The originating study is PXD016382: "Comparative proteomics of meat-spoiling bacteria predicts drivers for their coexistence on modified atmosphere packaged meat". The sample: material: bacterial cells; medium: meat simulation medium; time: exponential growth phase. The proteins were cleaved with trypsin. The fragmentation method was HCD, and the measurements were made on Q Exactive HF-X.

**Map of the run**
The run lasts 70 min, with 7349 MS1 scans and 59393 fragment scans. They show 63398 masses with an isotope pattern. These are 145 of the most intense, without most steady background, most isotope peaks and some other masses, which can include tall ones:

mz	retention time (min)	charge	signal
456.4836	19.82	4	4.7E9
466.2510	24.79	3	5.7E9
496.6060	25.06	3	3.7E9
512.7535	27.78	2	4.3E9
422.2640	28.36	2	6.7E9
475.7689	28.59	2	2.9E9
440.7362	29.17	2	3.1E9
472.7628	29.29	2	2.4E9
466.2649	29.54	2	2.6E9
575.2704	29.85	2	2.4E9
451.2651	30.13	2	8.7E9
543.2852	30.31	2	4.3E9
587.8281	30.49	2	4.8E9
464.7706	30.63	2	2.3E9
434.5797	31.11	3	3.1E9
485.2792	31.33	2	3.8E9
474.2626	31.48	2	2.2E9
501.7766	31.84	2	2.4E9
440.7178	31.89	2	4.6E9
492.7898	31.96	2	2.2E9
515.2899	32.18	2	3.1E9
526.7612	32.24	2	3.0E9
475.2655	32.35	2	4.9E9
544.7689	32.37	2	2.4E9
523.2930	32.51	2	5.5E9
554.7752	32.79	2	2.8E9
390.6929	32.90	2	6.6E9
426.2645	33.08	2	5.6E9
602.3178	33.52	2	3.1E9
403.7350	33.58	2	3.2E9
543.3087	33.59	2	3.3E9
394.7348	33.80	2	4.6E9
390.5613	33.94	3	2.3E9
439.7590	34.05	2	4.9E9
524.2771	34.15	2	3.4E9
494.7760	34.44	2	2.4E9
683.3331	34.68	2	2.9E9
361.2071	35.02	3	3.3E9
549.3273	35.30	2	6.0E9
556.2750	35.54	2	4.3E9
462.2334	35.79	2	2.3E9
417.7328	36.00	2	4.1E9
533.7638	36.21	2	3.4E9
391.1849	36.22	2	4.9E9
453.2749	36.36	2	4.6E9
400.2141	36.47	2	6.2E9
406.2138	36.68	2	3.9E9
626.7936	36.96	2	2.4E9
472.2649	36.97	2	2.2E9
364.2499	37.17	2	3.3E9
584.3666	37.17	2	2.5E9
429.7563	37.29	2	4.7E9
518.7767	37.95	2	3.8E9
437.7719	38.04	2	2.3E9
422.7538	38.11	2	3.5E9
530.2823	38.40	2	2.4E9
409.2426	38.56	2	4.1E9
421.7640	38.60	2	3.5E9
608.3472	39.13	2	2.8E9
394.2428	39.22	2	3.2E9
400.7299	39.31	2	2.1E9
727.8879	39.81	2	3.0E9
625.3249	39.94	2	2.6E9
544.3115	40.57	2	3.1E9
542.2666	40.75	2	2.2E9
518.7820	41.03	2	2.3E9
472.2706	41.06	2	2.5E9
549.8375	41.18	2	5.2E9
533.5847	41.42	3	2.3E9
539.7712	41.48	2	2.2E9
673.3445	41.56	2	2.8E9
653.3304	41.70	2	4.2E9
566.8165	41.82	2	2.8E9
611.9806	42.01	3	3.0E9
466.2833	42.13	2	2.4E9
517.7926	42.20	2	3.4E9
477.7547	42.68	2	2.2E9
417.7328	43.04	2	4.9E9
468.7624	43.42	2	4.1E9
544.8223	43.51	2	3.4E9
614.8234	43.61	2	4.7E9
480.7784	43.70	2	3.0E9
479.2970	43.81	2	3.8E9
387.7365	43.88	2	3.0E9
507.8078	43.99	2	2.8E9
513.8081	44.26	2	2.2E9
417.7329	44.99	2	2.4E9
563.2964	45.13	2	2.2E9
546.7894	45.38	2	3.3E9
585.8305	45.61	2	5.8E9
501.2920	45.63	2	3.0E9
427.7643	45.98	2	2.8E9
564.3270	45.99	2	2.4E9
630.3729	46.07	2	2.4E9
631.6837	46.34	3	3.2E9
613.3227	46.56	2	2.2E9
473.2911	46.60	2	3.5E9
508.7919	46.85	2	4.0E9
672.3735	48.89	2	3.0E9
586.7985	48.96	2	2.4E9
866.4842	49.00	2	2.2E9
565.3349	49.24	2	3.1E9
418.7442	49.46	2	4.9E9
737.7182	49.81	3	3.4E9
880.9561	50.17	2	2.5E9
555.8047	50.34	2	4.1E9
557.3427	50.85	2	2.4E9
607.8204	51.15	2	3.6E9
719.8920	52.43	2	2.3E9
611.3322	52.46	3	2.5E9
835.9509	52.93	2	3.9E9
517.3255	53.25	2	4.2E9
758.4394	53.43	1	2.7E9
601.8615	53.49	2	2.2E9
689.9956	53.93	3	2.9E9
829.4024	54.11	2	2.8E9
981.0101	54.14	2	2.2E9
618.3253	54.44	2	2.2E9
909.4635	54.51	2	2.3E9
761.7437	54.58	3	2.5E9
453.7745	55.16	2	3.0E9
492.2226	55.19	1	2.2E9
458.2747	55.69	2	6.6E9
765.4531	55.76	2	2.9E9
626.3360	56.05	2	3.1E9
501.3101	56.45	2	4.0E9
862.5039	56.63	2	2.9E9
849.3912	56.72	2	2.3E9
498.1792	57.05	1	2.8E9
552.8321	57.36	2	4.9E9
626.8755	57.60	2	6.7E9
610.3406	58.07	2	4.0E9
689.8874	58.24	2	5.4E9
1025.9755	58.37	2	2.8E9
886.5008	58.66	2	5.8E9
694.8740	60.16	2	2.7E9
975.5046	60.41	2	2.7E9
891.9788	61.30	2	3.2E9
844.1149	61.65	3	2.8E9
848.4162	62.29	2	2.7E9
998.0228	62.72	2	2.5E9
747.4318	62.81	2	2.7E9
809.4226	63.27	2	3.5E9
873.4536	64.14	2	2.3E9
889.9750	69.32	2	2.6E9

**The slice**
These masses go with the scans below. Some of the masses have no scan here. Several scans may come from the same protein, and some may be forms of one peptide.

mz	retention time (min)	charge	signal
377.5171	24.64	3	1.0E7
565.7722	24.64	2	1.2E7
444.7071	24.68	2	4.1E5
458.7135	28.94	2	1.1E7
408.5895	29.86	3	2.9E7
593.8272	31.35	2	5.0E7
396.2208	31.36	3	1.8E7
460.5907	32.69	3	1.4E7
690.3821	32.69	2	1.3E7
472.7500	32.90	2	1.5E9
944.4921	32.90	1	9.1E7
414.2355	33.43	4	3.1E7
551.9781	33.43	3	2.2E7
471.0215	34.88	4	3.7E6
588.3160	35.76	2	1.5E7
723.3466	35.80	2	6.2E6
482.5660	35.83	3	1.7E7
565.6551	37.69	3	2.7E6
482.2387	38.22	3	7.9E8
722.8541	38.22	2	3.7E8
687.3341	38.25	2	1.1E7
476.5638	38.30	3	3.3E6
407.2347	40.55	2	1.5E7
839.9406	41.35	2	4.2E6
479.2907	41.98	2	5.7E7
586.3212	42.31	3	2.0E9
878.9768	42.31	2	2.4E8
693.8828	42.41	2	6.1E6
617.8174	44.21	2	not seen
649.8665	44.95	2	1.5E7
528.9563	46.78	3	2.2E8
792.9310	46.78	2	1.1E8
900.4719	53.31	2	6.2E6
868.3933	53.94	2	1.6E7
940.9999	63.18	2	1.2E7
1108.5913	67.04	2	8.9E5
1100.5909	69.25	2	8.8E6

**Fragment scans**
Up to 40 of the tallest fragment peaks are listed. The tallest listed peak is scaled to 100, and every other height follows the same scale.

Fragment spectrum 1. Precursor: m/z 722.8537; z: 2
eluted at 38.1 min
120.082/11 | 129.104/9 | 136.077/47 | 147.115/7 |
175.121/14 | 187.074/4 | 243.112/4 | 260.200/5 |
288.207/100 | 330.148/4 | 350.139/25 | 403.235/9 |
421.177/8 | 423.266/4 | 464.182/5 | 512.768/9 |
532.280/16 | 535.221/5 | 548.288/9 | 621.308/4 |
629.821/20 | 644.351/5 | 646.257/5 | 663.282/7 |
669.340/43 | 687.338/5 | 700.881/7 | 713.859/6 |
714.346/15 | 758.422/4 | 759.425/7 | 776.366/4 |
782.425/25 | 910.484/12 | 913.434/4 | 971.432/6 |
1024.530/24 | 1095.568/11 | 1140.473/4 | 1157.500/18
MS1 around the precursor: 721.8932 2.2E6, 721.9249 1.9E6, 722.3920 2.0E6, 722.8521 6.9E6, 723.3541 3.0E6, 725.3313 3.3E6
Assignments: Y immonium at 136.077, y1 at 175.121, b2 at 187.074, int NQ at 243.112, y2 at 288.207, b3 at 350.139, y3 at 403.235, b4 at 421.177, int DYAN at 464.182, y8++ at 512.768, y4 at 532.280, b5 at 535.221, y9++ at 548.288, y10-NH3++ at 621.308, y10++ at 629.821, b6-NH3 at 646.257, b6 at 663.282, y5 at 669.340, y11++ at 687.338, precursor-NH3++ at 714.346, b7 at 776.366, y6 at 782.425, y7 at 910.484, b8 at 913.434, y8 at 1024.530, y9 at 1095.568, b10-NH3 at 1140.473, b10 at 1157.500
Sequence: ADYANQLHEDLR
Confidence: very high
Lower-ranked matches: none found

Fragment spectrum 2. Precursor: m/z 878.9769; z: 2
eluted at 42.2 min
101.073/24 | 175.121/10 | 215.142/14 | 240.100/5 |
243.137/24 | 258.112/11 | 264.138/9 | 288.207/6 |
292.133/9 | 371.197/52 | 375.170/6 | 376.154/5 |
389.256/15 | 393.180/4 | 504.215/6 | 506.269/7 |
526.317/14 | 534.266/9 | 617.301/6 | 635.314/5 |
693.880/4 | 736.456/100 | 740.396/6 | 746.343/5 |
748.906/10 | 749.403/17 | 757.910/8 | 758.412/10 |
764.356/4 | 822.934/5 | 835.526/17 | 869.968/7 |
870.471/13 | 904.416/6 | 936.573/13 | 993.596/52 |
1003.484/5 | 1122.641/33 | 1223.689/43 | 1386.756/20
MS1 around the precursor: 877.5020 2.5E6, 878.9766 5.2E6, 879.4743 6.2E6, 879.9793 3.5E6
Assignments: Q immonium at 101.073, y1 at 175.121, a2 at 215.142, int EQ-H2O at 240.100, b2 at 243.137, int EQ at 258.112, int QY-CO at 264.138, y2 at 288.207, int QY at 292.133, b3 at 371.197, int QYT-H2O at 375.170, y3 at 389.256, int QYT at 393.180, a4 at 506.269, y4 at 526.317, b4 at 534.266, b5-H2O at 617.301, b5 at 635.314, y12++ at 693.880, y6 at 736.456, b6-H2O at 746.343, y13-H2O++ at 748.906, y13-NH3++ at 749.403, y13++ at 757.910, y13++ iso1 at 758.412, b6 at 764.356, y7 at 835.526, precursor-H2O++ at 869.968, precursor-NH3++ at 870.471, b8-H2O at 904.416, y8 at 936.573, y9 at 993.596, b9-H2O at 1003.484, y10 at 1122.641, y11 at 1223.689, y12 at 1386.756
Sequence: IEQYTEGTVPLHTLR
Confidence: very high
Lower-ranked matches: none found

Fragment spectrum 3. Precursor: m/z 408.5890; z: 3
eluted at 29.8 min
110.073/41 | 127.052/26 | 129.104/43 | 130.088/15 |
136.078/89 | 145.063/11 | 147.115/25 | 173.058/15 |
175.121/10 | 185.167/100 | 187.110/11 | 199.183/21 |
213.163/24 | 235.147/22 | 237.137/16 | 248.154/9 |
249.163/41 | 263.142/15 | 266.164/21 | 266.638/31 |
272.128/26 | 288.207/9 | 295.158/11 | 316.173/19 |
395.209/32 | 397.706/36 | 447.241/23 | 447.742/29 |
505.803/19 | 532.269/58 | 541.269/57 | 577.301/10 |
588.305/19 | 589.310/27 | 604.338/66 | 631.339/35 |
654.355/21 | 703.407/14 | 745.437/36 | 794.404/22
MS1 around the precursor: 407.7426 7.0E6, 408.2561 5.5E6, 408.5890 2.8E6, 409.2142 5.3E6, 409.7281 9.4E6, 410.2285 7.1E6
Assignments: H immonium at 110.073, y1-NH3 at 130.088, y1 at 147.115, a2 at 185.167, b2 at 213.163, y6-NH3++ at 316.173, y9++ at 505.803, y6-NH3 at 631.339, y7 at 745.437
Sequence: LVHKPTGIMVK selected as M+1
Confidence: very low
Lower-ranked matches: none found

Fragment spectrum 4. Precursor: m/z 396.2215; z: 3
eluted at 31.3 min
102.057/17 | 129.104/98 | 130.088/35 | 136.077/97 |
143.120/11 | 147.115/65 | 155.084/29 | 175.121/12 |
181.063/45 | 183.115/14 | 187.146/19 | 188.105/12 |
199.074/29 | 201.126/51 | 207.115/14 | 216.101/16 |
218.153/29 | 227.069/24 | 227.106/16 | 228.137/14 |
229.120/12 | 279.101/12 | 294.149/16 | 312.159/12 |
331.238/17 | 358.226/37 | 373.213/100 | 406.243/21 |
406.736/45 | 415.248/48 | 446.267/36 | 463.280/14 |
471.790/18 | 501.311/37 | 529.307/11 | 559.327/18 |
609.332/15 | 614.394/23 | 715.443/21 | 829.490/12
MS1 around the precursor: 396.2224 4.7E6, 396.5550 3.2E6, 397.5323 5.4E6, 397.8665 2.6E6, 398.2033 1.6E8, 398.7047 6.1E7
Assignments: a1 at 102.057, y1-H2O at 129.104, y1-NH3 at 130.088, y1 at 147.115, int NT-CO at 188.105, int DL-CO at 201.126, int NT at 216.101, b2-H2O at 227.069, int PE at 227.106, int LN at 228.137, int DL at 229.120, y6++ at 358.226, y3 at 373.213, y7-H2O++ at 406.243, y7-NH3++ at 406.736, y7++ at 415.248, y8-NH3++ at 463.280, y8++ at 471.790, y4 at 501.311, y9++ at 529.307, y5 at 614.394, y6 at 715.443, y7 at 829.490
Sequence: EDLNTLKPEK
Confidence: very high
Lower-ranked matches: none found

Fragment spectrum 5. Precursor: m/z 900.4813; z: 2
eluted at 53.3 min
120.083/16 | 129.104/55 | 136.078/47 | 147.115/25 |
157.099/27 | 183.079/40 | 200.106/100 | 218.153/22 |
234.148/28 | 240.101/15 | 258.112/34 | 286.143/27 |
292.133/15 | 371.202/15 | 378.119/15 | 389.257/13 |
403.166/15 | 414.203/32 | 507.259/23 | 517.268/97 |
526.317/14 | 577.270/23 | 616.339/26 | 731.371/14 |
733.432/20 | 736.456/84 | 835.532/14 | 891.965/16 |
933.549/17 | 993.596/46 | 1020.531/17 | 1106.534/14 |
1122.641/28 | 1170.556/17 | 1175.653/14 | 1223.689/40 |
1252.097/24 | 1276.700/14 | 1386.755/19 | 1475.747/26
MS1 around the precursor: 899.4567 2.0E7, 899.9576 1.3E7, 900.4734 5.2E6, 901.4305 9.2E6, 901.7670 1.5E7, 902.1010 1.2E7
Relative to scan 2, this peptide measures about 43.01 Da heavier. Shared peaks include that scan's y3, y4, y6, y7, y9, y10, y11 and y12. Moved by the same mass: scan 2's b2 to 286.143, b3 to 414.203, b4 to 577.270.
Assignments: a1 at 129.104, Y immonium at 136.078, b1 at 157.099, int EQ-H2O at 240.101, int EQ at 258.112, b2 at 286.143, int QY at 292.133, y3 at 389.257, b3 at 414.203, y4 at 526.317, b4 at 577.270, y6 at 736.456, y7 at 835.532, precursor-NH3++ at 891.965, y9 at 993.596, y10 at 1122.641, y11 at 1223.689, y12 at 1386.755
Sequence: [Carbamyl]-IEQYTEGTVPLHTLR
Confidence: high
Lower-ranked matches: none found

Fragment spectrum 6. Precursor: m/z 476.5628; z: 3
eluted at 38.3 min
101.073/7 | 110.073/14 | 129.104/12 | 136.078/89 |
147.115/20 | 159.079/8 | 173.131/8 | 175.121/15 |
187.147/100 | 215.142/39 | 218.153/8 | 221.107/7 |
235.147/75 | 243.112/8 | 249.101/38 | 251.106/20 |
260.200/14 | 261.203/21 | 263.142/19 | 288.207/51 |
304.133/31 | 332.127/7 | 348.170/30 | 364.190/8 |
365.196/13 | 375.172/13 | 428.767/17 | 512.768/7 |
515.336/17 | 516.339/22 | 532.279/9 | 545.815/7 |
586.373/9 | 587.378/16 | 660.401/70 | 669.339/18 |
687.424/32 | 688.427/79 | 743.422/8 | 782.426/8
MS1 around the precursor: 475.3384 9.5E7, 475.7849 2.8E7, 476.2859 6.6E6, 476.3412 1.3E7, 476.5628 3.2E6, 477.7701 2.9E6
Assignments: Q immonium at 101.073, H immonium at 110.073, Y immonium at 136.078, a2 at 159.079, y1 at 175.121, y2 at 288.207, b3-H2O at 332.127, y4 at 532.279, y5 at 669.339, y6 at 782.426
Sequence: ADYAN[Ammonia-loss]QLHEDLR
Confidence: very low
Lower-ranked matches: ADYANQ[Ammonia-loss]LHEDLR [very low]
Too few site-determining ions to place the modification firmly.

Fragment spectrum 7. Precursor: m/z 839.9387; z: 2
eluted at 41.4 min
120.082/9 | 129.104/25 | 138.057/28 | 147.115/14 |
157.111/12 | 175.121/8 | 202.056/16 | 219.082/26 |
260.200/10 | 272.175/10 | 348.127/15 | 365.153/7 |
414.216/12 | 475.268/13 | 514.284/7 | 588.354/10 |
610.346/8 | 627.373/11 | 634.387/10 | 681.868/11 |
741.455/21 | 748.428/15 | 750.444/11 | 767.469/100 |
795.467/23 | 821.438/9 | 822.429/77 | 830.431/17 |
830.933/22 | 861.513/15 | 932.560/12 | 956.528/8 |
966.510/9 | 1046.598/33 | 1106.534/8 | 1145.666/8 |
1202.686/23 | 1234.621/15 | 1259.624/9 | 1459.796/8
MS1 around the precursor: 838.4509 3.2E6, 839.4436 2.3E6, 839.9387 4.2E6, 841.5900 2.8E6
Assignments: y1-H2O at 157.111, y1 at 175.121, y2 at 272.175, y11++ at 681.868, precursor-H2O++ at 830.431, precursor-H2O++ iso1 at 830.933, y8 at 956.528, y10 at 1234.621
Sequence: ESVKDYDLSQQLPR selected as M+1
Confidence: high
Lower-ranked matches: none found

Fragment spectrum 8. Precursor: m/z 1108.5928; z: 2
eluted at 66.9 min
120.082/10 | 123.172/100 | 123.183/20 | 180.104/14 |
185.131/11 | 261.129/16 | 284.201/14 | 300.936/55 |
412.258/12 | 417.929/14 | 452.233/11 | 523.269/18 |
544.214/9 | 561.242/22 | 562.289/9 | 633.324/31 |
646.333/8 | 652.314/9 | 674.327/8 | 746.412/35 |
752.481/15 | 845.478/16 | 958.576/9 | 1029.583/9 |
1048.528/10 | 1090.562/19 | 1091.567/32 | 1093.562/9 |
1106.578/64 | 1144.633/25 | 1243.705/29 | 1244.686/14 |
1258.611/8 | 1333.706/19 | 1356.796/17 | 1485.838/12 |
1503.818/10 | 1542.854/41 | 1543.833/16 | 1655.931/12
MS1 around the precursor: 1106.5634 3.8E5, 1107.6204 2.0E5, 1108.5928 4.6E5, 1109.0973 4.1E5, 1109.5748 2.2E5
Assignments: b2 at 261.129, int ALV at 284.201, b5-NH3 at 544.214, b5 at 561.242, y5 at 562.289, y6 at 633.324, a6 at 646.333, b6 at 674.327, y7 at 746.412, y8 at 845.478, y9 at 958.576, y10 at 1029.583, y11 at 1144.633, y12 at 1243.705, b12 at 1258.611, y13 at 1356.796, y14 at 1485.838, y15 at 1542.854, y16 at 1655.931
Sequence: IM[Oxidation]NGELGEIVDALVIADQTAK
Confidence: very high
Lower-ranked matches: none found

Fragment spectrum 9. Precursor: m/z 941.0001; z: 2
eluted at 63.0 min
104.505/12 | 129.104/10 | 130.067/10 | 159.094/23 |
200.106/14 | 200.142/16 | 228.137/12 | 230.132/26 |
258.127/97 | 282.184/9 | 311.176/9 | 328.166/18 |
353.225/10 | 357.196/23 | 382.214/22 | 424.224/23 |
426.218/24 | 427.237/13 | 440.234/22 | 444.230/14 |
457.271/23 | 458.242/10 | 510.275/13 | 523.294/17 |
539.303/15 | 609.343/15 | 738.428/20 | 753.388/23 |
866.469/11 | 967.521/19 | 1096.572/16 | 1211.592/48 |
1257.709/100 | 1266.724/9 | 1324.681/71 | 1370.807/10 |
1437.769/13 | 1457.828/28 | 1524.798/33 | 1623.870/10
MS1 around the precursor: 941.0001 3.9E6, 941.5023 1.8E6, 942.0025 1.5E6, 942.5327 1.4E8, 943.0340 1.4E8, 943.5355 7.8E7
Assignments: y1-H2O at 129.104, W immonium at 159.094, a2 at 230.132, b2 at 258.127, b3 at 357.196, y4 at 424.224, b4-H2O at 426.218, b4 at 444.230, y5 at 523.294, b5-H2O at 539.303, y7 at 753.388, y8 at 866.469, y9 at 967.521, y10 at 1096.572, y11 at 1211.592, y12 at 1324.681, y13 at 1437.769, y14 at 1524.798, y15 at 1623.870
Sequence: WAVSIIDETITEVGGYK
Confidence: very high
Lower-ranked matches: none found

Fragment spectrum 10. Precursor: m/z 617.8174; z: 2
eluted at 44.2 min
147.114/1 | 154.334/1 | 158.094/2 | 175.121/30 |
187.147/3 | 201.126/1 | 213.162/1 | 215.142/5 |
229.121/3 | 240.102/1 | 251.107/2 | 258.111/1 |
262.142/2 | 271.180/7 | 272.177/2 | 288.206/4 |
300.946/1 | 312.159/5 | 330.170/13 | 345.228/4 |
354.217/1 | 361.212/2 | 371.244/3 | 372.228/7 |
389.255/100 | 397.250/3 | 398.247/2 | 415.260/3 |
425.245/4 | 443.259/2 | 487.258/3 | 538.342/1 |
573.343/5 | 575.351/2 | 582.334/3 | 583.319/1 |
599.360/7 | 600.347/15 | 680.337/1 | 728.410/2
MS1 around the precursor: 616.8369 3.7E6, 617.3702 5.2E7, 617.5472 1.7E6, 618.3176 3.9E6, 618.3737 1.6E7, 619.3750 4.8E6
Assignments: y1-NH3 at 158.094, y1 at 175.121, a2 at 251.107, y2 at 272.177, y6 at 728.410
Sequence: DYDLSQQLPR
Confidence: low
Lower-ranked matches: DYDLQSQLPR [low]
The peaks leave doubt about the order of one residue pair.

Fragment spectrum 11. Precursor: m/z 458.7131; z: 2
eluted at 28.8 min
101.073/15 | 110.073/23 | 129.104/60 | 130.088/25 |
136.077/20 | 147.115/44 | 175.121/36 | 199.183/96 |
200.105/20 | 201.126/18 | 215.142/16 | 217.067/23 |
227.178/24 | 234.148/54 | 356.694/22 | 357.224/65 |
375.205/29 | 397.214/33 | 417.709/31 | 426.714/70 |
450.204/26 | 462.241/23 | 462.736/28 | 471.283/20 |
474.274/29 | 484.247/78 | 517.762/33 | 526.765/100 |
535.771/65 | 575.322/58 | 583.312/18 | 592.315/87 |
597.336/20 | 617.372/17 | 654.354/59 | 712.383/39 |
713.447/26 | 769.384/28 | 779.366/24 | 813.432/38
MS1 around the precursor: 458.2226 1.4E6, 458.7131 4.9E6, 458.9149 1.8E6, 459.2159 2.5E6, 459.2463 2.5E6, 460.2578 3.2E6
Assignments: none
Sequence: unassigned

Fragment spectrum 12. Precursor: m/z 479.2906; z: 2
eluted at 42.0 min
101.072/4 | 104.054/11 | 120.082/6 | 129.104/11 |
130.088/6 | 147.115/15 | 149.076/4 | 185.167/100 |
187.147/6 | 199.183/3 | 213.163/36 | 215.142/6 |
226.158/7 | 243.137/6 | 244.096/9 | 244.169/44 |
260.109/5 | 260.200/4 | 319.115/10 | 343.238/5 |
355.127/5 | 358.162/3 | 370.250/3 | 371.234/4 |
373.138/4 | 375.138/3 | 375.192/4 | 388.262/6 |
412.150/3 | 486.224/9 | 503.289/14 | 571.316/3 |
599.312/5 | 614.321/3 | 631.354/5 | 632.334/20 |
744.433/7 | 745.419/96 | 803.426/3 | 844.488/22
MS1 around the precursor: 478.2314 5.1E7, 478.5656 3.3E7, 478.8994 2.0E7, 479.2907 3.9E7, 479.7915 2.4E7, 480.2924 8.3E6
Assignments: Q immonium at 101.072, y1-H2O at 129.104, y1-NH3 at 130.088, y1 at 147.115, a2 at 185.167, b2 at 213.163, int LE-CO at 215.142, int LE at 243.137, int DQ at 244.096, y2 at 260.200, int EDQ-H2O at 355.127, y3-H2O at 370.250, y3-NH3 at 371.234, int EDQ at 373.138, y3 at 388.262, int LEDQ at 486.224, y4 at 503.289, y5-H2O at 614.321, y5 at 632.334, y6 at 745.419, y7 at 844.488
Sequence: IVLEDQLK
Confidence: very high
Lower-ranked matches: none found

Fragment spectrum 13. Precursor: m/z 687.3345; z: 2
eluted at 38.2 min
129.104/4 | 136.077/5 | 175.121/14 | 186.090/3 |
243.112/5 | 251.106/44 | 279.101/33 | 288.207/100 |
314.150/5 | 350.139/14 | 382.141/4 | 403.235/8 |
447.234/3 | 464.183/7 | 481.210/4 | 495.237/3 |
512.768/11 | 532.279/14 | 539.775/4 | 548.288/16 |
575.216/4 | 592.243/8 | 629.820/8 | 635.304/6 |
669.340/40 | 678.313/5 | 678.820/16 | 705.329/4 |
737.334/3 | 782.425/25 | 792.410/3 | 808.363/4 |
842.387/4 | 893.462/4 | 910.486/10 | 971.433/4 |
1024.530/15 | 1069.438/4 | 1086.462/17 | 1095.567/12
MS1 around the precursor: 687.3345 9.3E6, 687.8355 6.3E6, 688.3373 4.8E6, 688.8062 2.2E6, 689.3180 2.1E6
Relative to scan 1, the neutral mass is about 71.04 Da lighter. The two peak together, so the shorter may have broken off the longer in the ion source. Shared peaks include scan 1's y5, y6, y7, y8, y8++, y9, y9++ and y10++. Shifted by that mass: scan 1's b3 to 279.101 (b2 here), b4 to 350.139 (b3 here), b5 to 464.183 (b4 here), b6 to 592.243 (b5 here), b7 to 705.329 (b6 here).
Assignments: Y immonium at 136.077, y1 at 175.121, int AN at 186.090, int NQ at 243.112, a2 at 251.106, b2 at 279.101, y2 at 288.207, int ANQ at 314.150, b3 at 350.139, int HED at 382.141, y3 at 403.235, y7-NH3++ at 447.234, b4 at 464.183, y8++ at 512.768, y4 at 532.279, y9-NH3++ at 539.775, y9++ at 548.288, b5-NH3 at 575.216, b5 at 592.243, y10++ at 629.820, y5 at 669.340, precursor-NH3++ at 678.820, b6 at 705.329, y6 at 782.425, b7 at 842.387, y7-NH3 at 893.462, y7 at 910.486, b8 at 971.433, y8 at 1024.530, b9-NH3 at 1069.438, b9 at 1086.462, y9 at 1095.567
Sequence: DYANQLHEDLR
Confidence: very high
Lower-ranked matches: none found

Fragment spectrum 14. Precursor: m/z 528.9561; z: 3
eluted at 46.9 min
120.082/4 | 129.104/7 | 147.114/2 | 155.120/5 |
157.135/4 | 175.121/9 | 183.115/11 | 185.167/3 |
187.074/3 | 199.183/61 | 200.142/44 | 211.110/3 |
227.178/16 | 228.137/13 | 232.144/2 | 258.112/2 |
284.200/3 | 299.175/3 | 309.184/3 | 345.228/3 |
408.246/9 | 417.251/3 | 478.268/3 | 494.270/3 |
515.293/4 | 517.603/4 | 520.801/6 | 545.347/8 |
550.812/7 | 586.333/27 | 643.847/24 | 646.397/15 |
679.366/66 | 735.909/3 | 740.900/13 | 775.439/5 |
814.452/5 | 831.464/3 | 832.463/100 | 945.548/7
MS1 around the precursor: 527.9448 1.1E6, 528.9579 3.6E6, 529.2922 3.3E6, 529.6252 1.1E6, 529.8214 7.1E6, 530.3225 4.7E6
Assignments: y1 at 175.121, int AD at 187.074, a2 at 200.142, b2-NH3 at 211.110, b2 at 228.137, int ADA at 258.112, b3 at 299.175, y6++ at 408.246, y3 at 417.251, y8++ at 515.293, y9++ at 550.812, y10++ at 586.333, y11++ at 643.847, y12++ at 679.366, y13++ at 735.909
Sequence: NLADAAVDRIEIER
Confidence: very high
Lower-ranked matches: none found

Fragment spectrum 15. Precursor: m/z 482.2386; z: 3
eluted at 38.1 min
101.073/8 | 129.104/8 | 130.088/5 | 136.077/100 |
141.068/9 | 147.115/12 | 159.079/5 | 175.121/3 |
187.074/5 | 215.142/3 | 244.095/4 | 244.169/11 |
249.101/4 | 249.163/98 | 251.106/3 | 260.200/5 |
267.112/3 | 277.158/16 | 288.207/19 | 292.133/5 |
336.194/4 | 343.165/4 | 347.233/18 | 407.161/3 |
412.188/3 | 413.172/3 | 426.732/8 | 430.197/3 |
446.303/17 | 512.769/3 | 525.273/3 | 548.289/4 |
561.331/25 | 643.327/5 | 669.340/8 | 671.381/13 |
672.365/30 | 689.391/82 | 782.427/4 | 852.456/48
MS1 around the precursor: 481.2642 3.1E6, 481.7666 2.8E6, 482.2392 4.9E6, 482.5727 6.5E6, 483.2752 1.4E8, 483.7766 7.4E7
The same neutral mass as scan 1, at another charge and at about the same time. The peaks in common include that scan's b2, y1, y2, y5, y6, y8++ and y9++.
Assignments: Q immonium at 101.073, Y immonium at 136.077, a2 at 159.079, y1 at 175.121, b2 at 187.074, y2 at 288.207, y8++ at 512.769, y9++ at 548.289, y5 at 669.340, y6 at 782.427
Sequence: ADYANQLHEDLR
Confidence: very high
Lower-ranked matches: none found

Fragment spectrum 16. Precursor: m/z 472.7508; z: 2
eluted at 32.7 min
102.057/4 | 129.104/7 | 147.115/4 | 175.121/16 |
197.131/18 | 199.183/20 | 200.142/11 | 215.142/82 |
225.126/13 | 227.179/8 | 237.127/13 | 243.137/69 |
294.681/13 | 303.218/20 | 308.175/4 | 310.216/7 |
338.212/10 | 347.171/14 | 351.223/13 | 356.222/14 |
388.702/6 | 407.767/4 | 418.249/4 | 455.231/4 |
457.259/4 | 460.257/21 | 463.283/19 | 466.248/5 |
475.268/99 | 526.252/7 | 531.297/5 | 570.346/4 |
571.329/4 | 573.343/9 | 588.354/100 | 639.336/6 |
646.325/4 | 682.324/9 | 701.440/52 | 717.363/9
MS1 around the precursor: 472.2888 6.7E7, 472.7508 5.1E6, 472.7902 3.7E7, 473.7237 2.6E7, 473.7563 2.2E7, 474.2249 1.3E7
Assignments: y1 at 175.121, a2 at 200.142, y4 at 460.257, y5 at 531.297, y6 at 646.325, y7 at 717.363
Sequence: NLADAAVDR
Confidence: high
Lower-ranked matches: none found
Apparently also in the isolation window: ELIIGDRK (2+, m/z 472.29): y1 at 147.115, b2 at 243.137, y2 at 303.218, b3 at 356.222, y3 at 418.249, y4 at 475.268, y5 at 588.354, y6 at 701.440

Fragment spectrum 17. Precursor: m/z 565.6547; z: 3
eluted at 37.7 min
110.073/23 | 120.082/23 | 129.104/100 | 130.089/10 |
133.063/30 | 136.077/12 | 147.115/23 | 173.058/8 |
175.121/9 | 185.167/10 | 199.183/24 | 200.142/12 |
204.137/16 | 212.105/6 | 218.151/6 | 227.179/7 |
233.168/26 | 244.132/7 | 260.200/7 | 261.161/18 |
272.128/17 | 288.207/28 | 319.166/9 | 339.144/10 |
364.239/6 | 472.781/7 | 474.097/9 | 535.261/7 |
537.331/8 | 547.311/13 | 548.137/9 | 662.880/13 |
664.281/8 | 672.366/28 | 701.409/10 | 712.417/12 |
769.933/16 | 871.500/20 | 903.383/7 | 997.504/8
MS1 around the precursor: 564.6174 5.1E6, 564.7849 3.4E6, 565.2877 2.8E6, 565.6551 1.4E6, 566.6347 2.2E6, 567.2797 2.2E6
Assignments: H immonium at 110.073, a1 at 129.104, y1-NH3 at 130.089, y1 at 147.115, y2 at 204.137, a2 at 244.132, b2 at 272.128, y13++ at 662.880, y7 at 701.409, y14++ at 712.417, y15++ at 769.933
Sequence: [Carbamidomethyl]-VDVSVHTAKPGMVIGK
Confidence: very low
Lower-ranked matches: none found

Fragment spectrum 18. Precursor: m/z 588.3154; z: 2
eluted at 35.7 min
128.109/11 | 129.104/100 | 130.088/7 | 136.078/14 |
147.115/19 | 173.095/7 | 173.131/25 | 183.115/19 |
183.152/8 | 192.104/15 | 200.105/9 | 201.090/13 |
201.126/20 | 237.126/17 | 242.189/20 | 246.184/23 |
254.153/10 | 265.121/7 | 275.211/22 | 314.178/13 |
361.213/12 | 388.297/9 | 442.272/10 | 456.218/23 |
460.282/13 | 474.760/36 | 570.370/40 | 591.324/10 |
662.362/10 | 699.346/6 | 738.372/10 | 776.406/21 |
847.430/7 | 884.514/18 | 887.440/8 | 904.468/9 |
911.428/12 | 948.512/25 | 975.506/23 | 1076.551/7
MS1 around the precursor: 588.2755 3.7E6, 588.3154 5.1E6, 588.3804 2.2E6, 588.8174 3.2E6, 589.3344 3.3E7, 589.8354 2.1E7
Assignments: y1-H2O at 129.104, y1-NH3 at 130.088, y1 at 147.115, a2 at 173.131, b2-H2O at 183.115, b2 at 201.126, y2 at 246.184, b3-H2O at 254.153, int VDV at 314.178, y3 at 361.213, y4-H2O at 442.272, y4 at 460.282, y5 at 591.324, y6 at 662.362, y7 at 776.406, y8-NH3 at 887.440, y8 at 904.468, y9 at 975.506, y10 at 1076.551
Sequence: VTAQNAMVDVK
Confidence: very high
Lower-ranked matches: none found

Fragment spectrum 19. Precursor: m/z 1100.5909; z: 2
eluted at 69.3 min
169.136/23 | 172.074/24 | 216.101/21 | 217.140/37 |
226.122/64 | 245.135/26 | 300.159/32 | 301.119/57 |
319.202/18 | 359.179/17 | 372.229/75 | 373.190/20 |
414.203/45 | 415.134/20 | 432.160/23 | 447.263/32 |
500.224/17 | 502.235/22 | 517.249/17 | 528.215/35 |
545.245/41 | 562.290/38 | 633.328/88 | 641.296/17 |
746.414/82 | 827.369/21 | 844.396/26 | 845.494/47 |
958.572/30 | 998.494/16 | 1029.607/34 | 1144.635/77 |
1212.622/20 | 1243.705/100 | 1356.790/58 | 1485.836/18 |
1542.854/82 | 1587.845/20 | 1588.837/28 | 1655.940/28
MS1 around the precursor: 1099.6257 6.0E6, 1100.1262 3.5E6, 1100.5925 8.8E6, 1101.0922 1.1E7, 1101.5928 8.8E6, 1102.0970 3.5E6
Compared with scan 8, this peptide measures about 16.00 Da lighter. The peaks in common include that scan's y9, y10, y11, y12, y13, y14, y15 and y16. Moved by the same mass: that scan's b5 to 545.245.
Assignments: int NG at 172.074, a2 at 217.140, b2 at 245.135, int GEL at 300.159, int NGE at 301.119, y3 at 319.202, b3 at 359.179, int NGEL at 414.203, int MNGE at 432.160, y4 at 447.263, a5 at 517.249, b5-NH3 at 528.215, b5 at 545.245, y5 at 562.290, y6 at 633.328, y7 at 746.414, b8-NH3 at 827.369, b8 at 844.396, y9 at 958.572, y10 at 1029.607, y11 at 1144.635, y12 at 1243.705, y13 at 1356.790, y14 at 1485.836, y15 at 1542.854, y16 at 1655.940
Sequence: IMNGELGEIVDALVIADQTAK
Confidence: very high
Lower-ranked matches: none found

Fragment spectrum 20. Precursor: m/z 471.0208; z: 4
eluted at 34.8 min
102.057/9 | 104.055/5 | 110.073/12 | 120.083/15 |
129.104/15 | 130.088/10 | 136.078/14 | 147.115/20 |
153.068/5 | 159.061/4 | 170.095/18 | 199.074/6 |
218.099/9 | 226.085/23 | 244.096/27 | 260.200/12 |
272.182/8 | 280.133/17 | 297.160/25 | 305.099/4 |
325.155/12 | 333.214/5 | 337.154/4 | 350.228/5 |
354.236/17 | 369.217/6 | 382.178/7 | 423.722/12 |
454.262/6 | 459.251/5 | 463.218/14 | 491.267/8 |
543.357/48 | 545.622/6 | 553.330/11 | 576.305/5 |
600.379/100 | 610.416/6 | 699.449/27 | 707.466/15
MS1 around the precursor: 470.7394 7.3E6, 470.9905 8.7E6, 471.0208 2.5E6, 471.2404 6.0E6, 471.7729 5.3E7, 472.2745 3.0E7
Assignments: M immonium at 104.055, H immonium at 110.073, y1-NH3 at 130.088, y1 at 147.115, b9++ at 491.267
Sequence: SRVDVSVHTAKPGMVIGK
Confidence: low
Lower-ranked matches: none found

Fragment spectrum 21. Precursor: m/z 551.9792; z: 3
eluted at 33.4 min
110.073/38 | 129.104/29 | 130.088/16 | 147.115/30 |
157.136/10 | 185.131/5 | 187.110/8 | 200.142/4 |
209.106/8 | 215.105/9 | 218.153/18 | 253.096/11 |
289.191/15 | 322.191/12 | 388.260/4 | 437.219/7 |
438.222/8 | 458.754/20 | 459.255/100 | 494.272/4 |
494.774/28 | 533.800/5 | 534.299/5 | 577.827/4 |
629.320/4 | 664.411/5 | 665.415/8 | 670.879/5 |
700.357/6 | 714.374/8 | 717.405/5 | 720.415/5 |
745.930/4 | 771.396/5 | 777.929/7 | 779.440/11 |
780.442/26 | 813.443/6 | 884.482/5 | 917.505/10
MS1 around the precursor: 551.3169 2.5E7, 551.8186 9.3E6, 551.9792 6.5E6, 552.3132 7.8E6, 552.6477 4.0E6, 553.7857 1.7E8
Assignments: H immonium at 110.073, y1-H2O at 129.104, y1-NH3 at 130.088, y1 at 147.115, a2 at 187.110, b2 at 215.105, y11++ at 577.827, y13++ at 670.879, y7 at 717.405, y14++ at 720.415, y15-CH4SO++ at 745.930, y15++ at 777.929
Sequence: VDVSVHTAKPGM[Oxidation]VIGK
Confidence: high
Lower-ranked matches: none found

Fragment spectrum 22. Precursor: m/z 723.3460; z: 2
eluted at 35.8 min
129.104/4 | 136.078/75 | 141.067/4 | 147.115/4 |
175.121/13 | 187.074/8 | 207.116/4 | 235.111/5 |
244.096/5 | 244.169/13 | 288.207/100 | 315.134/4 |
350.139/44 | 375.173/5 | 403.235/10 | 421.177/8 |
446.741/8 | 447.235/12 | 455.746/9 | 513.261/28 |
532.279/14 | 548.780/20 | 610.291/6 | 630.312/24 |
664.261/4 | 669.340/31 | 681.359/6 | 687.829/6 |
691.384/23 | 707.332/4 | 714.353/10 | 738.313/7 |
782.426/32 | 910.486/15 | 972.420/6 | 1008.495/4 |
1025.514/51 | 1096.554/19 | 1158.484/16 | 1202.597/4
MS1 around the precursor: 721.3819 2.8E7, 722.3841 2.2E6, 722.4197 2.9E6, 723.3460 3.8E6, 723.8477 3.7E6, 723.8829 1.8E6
Against scan 15, this peptide measures about 0.98 Da heavier. Recurring here: scan 15's b2, y1, y2, y5 and y6. Moved by the same mass, divided by the ion's charge: scan 15's y8++ to 513.261, y9++ to 548.780.
Assignments: Y immonium at 136.078, y1 at 175.121, b2 at 187.074, int YA-CO at 207.116, int YA at 235.111, int N[Deamidated]Q at 244.096, y2 at 288.207, int AN[Deamidated]Q at 315.134, b3 at 350.139, y3 at 403.235, b4 at 421.177, y7-H2O++ at 446.741, y7-NH3++ at 447.235, y7++ at 455.746, y8++ at 513.261, y4 at 532.279, y9++ at 548.780, y10++ at 630.312, b6 at 664.261, y5 at 669.340, y11++ at 687.829, y6 at 782.426, y7 at 910.486, y8-NH3 at 1008.495, y8 at 1025.514, y9 at 1096.554, b10 at 1158.484
Sequence: ADYAN[Deamidated]QLHEDLR
Confidence: very high
Lower-ranked matches: none found

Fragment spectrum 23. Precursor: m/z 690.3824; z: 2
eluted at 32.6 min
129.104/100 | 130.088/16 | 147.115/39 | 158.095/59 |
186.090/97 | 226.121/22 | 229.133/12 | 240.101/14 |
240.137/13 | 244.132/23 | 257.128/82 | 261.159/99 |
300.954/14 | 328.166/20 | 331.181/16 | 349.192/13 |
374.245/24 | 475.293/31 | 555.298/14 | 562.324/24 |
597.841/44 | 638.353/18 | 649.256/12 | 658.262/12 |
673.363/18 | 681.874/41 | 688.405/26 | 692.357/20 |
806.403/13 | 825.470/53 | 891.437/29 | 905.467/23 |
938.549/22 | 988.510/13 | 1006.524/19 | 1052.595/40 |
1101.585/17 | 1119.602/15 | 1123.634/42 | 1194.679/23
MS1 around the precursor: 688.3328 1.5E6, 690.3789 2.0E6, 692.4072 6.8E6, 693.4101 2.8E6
Assignments: y1-H2O at 129.104, y1-NH3 at 130.088, y1 at 147.115, a2 at 158.095, b2 at 186.090, a3 at 229.133, b3-NH3 at 240.101, y2-NH3 at 244.132, b3 at 257.128, y2 at 261.159, b4 at 328.166, y3 at 374.245, y4 at 475.293, b6 at 555.298, y10++ at 562.324, y11++ at 597.841, precursor-NH3++ at 681.874, y6 at 688.405, b7 at 692.357, b8 at 806.403, y7 at 825.470, b9 at 905.467, y8 at 938.549, b10-H2O at 988.510, b10 at 1006.524, y9 at 1052.595, b11-H2O at 1101.585, b11 at 1119.602, y10 at 1123.634, y11 at 1194.679
Sequence: NAAANLHNVTINK
Confidence: very high
Lower-ranked matches: none found

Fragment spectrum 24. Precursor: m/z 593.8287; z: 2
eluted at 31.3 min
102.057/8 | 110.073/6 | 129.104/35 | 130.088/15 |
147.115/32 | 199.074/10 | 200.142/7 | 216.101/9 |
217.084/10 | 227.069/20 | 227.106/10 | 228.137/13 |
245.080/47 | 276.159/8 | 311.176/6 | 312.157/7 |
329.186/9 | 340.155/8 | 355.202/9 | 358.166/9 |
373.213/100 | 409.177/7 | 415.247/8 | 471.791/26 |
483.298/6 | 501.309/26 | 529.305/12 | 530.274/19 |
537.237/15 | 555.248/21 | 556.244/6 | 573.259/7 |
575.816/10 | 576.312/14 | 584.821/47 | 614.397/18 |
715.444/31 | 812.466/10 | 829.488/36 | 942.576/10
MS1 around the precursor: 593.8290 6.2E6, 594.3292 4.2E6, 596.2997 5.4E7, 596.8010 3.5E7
The same neutral mass as scan 4, in a different charge state and at about the same time. The peaks in common include scan 4's y3, y4, y5, y6, y7, y7++, y8++ and y9++.
Assignments: a1 at 102.057, y1-H2O at 129.104, y1-NH3 at 130.088, y1 at 147.115, int LN-CO at 200.142, int NT at 216.101, a2 at 217.084, b2-H2O at 227.069, int PE at 227.106, int LN at 228.137, b2 at 245.080, y2 at 276.159, int LNT-H2O at 311.176, int LNT at 329.186, b3-H2O at 340.155, y3-H2O at 355.202, b3 at 358.166, y3 at 373.213, y7++ at 415.247, y8++ at 471.791, y4-H2O at 483.298, y4 at 501.309, y9++ at 529.305, b5-H2O at 555.248, b5 at 573.259, precursor-H2O++ at 584.821, y5 at 614.397, y6 at 715.444, y7-NH3 at 812.466, y7 at 829.488, y8 at 942.576
Sequence: EDLNTLKPEK
Confidence: very high
Lower-ranked matches: none found

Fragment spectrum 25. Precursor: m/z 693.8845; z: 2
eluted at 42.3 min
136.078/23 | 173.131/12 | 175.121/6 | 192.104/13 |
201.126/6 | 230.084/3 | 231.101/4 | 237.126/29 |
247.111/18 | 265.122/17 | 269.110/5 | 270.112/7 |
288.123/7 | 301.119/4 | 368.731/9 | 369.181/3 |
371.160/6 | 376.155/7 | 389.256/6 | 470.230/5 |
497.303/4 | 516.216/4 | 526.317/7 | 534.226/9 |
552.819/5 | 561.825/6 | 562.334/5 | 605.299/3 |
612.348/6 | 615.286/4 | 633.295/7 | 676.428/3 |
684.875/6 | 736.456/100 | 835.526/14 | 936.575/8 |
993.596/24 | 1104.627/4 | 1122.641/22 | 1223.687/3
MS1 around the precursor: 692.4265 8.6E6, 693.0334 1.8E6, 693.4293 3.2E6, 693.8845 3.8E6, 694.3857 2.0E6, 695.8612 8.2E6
Against scan 2, the neutral mass is about 370.18 Da lighter. The peaks in common include scan 2's y3, y4, y6, y7, y8, y9, y10 and y11. Shifted by that mass: scan 2's b5 to 265.122 (b2 here).
Assignments: Y immonium at 136.078, int TV-CO at 173.131, y1 at 175.121, int TV at 201.126, int TE at 231.101, a2 at 237.126, b2-H2O at 247.111, b2 at 265.122, int TEG-H2O at 270.112, int TEG at 288.123, y6++ at 368.731, b3-H2O at 376.155, y3 at 389.256, y9++ at 497.303, y4 at 526.317, b5-H2O at 534.226, y10-H2O++ at 552.819, y10++ at 561.825, y11++ at 612.348, b6-H2O at 633.295, precursor-H2O++ at 684.875, y6 at 736.456, y7 at 835.526, y8 at 936.575, y9 at 993.596, y10-H2O at 1104.627, y10 at 1122.641, y11 at 1223.687
Sequence: YTEGTVPLHTLR
Confidence: very high
Lower-ranked matches: none found

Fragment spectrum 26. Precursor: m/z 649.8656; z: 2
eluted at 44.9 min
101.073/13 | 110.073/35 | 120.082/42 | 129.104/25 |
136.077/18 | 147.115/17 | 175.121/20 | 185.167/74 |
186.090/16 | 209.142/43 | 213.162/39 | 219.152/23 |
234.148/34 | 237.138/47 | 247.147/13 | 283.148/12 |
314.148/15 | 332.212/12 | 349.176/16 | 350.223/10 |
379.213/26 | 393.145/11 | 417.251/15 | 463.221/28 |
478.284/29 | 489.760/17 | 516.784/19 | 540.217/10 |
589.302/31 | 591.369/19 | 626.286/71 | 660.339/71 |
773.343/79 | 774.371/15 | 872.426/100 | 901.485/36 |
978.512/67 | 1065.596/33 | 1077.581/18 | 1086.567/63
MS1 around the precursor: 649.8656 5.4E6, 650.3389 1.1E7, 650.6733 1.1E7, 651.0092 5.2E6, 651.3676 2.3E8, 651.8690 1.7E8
Assignments: Q immonium at 101.073, y1 at 175.121, a2 at 185.167, b2 at 213.162, int GQQ at 314.148, y3 at 417.251, y5 at 589.302, y6 at 660.339, y8 at 901.485, y10 at 1086.567
Sequence: LVGQQIAGDLER
Confidence: very high
Lower-ranked matches: none found

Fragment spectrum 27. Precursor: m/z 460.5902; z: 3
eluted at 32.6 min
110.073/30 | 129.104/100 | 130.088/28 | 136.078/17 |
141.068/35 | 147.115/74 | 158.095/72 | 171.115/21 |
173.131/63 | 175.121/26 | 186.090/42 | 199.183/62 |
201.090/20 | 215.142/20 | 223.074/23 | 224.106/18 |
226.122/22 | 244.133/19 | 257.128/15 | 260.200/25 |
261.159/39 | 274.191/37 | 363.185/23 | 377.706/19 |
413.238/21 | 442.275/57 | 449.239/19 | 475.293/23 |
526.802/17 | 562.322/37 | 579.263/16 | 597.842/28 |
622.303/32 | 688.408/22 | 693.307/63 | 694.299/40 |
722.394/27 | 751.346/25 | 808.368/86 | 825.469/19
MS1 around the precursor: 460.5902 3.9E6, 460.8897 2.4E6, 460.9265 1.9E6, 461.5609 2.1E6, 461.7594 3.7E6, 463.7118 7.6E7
The same neutral mass as scan 23, at another charge and at about the same time. Shared peaks include scan 23's b3, y1, y2, y4, y6, y7, y10++ and y11++.
Assignments: H immonium at 110.073, y1-H2O at 129.104, y1-NH3 at 130.088, y1 at 147.115, a2 at 158.095, b2 at 186.090, y2-NH3 at 244.133, b3 at 257.128, y2 at 261.159, y7++ at 413.238, y4 at 475.293, y9++ at 526.802, y10++ at 562.322, y11++ at 597.842, y6 at 688.408, y7 at 825.469
Sequence: NAAANLHNVTINK
Confidence: very high
Lower-ranked matches: none found
Apparently also in the isolation window: IINTDMGR (2+, m/z 460.24): y1 at 175.121, y3 at 363.185, b4 at 442.275, y5 at 579.263, y6 at 693.307

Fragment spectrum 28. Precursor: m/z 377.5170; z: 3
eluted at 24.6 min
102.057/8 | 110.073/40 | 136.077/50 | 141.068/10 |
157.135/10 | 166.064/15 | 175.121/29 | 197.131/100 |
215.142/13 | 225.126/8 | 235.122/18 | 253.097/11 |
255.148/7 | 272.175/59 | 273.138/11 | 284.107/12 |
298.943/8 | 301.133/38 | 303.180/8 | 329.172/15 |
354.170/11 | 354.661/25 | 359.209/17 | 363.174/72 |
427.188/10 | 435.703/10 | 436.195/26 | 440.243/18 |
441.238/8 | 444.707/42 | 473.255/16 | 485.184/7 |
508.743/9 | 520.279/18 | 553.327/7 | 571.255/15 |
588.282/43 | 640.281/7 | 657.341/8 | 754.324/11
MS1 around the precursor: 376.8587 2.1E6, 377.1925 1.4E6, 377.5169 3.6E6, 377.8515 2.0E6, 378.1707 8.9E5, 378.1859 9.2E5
Assignments: a1 at 102.057, H immonium at 110.073, Y immonium at 136.077, y1 at 175.121, a2 at 215.142, b2-H2O at 225.126, int HD at 253.097, y2-NH3 at 255.148, y2 at 272.175, int YH-CO at 273.138, int YH at 301.133, y6-H2O++ at 354.170, y6-NH3++ at 354.661, y3 at 359.209, y6++ at 363.174, y7-H2O++ at 435.703, y7-NH3++ at 436.195, y7++ at 444.707, y4 at 473.255, y5-NH3 at 571.255, y5 at 588.282, b5-H2O at 640.281, b6-H2O at 754.324
Sequence: ELYHDNSPR
Confidence: very high
Lower-ranked matches: none found

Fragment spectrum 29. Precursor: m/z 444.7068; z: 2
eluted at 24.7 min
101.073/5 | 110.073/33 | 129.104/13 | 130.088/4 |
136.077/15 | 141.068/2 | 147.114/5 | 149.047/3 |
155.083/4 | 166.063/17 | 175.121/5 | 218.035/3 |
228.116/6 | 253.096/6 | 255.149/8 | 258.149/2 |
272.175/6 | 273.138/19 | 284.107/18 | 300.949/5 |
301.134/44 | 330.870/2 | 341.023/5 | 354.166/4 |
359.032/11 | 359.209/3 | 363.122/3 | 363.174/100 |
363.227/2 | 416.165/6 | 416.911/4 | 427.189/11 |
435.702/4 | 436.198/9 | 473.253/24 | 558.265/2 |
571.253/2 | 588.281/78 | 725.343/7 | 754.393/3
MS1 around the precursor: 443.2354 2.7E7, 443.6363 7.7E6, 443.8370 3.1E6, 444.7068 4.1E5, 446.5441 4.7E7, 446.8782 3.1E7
Against scan 28, this peptide measures about 242.13 Da lighter. Recurring here: that scan's y1, y2, y3, y4, y5 and y6++.
Assignments: H immonium at 110.073, Y immonium at 136.077, y1 at 175.121, int HD at 253.096, y2-NH3 at 255.149, y2 at 272.175, a2 at 273.138, b2 at 301.134, y6-H2O++ at 354.166, y3 at 359.209, y6++ at 363.174, b3 at 416.165, precursor-H2O++ at 435.702, precursor-NH3++ at 436.198, y4 at 473.253, y5-NH3 at 571.253, y5 at 588.281, y6 at 725.343
Sequence: YHDNSPR
Confidence: very high
Lower-ranked matches: none found

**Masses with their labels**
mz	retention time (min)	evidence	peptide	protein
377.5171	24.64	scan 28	ELYHDNSPR	DUF4097 family beta strand repeat protein (A0A9Q3SYB7)
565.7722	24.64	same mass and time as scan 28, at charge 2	ELYHDNSPR	DUF4097 family beta strand repeat protein (A0A9Q3SYB7)
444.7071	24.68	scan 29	YHDNSPR	DUF4097 family beta strand repeat protein (A0A9Q3SYB7)
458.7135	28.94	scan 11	not assigned	-
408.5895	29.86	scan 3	LVHKPTGIMVK selected as M+1 (only a guess)	prfA, if the peptide is right
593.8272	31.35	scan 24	EDLNTLKPEK	prfA
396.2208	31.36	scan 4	EDLNTLKPEK	prfA
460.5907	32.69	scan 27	NAAANLHNVTINK	DUF4097 family beta strand repeat protein (A0A9Q3SYB7)
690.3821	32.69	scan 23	NAAANLHNVTINK	DUF4097 family beta strand repeat protein (A0A9Q3SYB7)
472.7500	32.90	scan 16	NLADAAVDR	rpsC
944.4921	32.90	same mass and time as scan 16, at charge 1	NLADAAVDR	rpsC
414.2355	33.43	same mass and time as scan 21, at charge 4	VDVSVHTAKPGM[Oxidation]VIGK	rpsC
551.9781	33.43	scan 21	VDVSVHTAKPGM[Oxidation]VIGK	rpsC
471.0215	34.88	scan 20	SRVDVSVHTAKPGMVIGK (uncertain)	rpsC, if the peptide is right
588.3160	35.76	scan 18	VTAQNAMVDVK	DUF4097 family beta strand repeat protein (A0A9Q3SYB7)
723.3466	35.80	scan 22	ADYAN[Deamidated]QLHEDLR	rpsC
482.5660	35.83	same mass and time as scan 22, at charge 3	ADYAN[Deamidated]QLHEDLR	rpsC
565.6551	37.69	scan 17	[Carbamidomethyl]-VDVSVHTAKPGMVIGK (only a guess)	rpsC, if the peptide is right
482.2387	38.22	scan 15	ADYANQLHEDLR	rpsC
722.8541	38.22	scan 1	ADYANQLHEDLR	rpsC
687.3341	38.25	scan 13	DYANQLHEDLR	rpsC
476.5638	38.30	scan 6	ADYAN[Ammonia-loss]QLHEDLR (only a guess)	rpsC, if the peptide is right
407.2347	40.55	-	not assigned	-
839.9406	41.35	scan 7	ESVKDYDLSQQLPR selected as M+1	DUF4097 family beta strand repeat protein (A0A9Q3SYB7)
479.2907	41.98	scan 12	IVLEDQLK	prfA
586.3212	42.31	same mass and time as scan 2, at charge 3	IEQYTEGTVPLHTLR	rpsC
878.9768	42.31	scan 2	IEQYTEGTVPLHTLR	rpsC
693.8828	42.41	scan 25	YTEGTVPLHTLR	rpsC
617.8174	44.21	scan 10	DYDLSQQLPR (only a guess)	DUF4097 family beta strand repeat protein (A0A9Q3SYB7), if the peptide is right
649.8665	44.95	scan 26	LVGQQIAGDLER	rpsC
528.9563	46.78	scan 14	NLADAAVDRIEIER	rpsC
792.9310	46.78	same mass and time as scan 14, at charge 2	NLADAAVDRIEIER	rpsC
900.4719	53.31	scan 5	[Carbamyl]-IEQYTEGTVPLHTLR	rpsC
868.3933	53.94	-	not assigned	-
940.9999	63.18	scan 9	WAVSIIDETITEVGGYK	prfA
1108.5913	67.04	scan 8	IM[Oxidation]NGELGEIVDALVIADQTAK	prfA
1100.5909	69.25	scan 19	IMNGELGEIVDALVIADQTAK	prfA

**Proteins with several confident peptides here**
- Scans 1, 2, 5, 13, 14, 15, 16, 21, 22, 25 and 26: 8 peptides of Small ribosomal subunit protein uS3 (rpsC, A0A9Q3SXC4). These scans cover residues 27-38, 46-59, 65-80, 123-134 and 173-187 of its 223 residues. Scans 6, 17 and 20 may belong here too.
- Scans 4, 8, 9, 12, 19 and 24: 4 peptides of Peptide chain release factor 1 (prfA, A0A9Q3SW75). These scans cover residues 79-96, 143-159 and 330-350 of its 357 residues. Scan 3 may belong here too.
- Scans 7, 18, 23, 27, 28 and 29: 5 peptides of DUF4097 family beta strand repeat protein (C122C_0856, A0A9Q3SYB7). These scans cover residues 43-56, 121-129 and 176-199 of its 295 residues. Scan 10 may belong here too.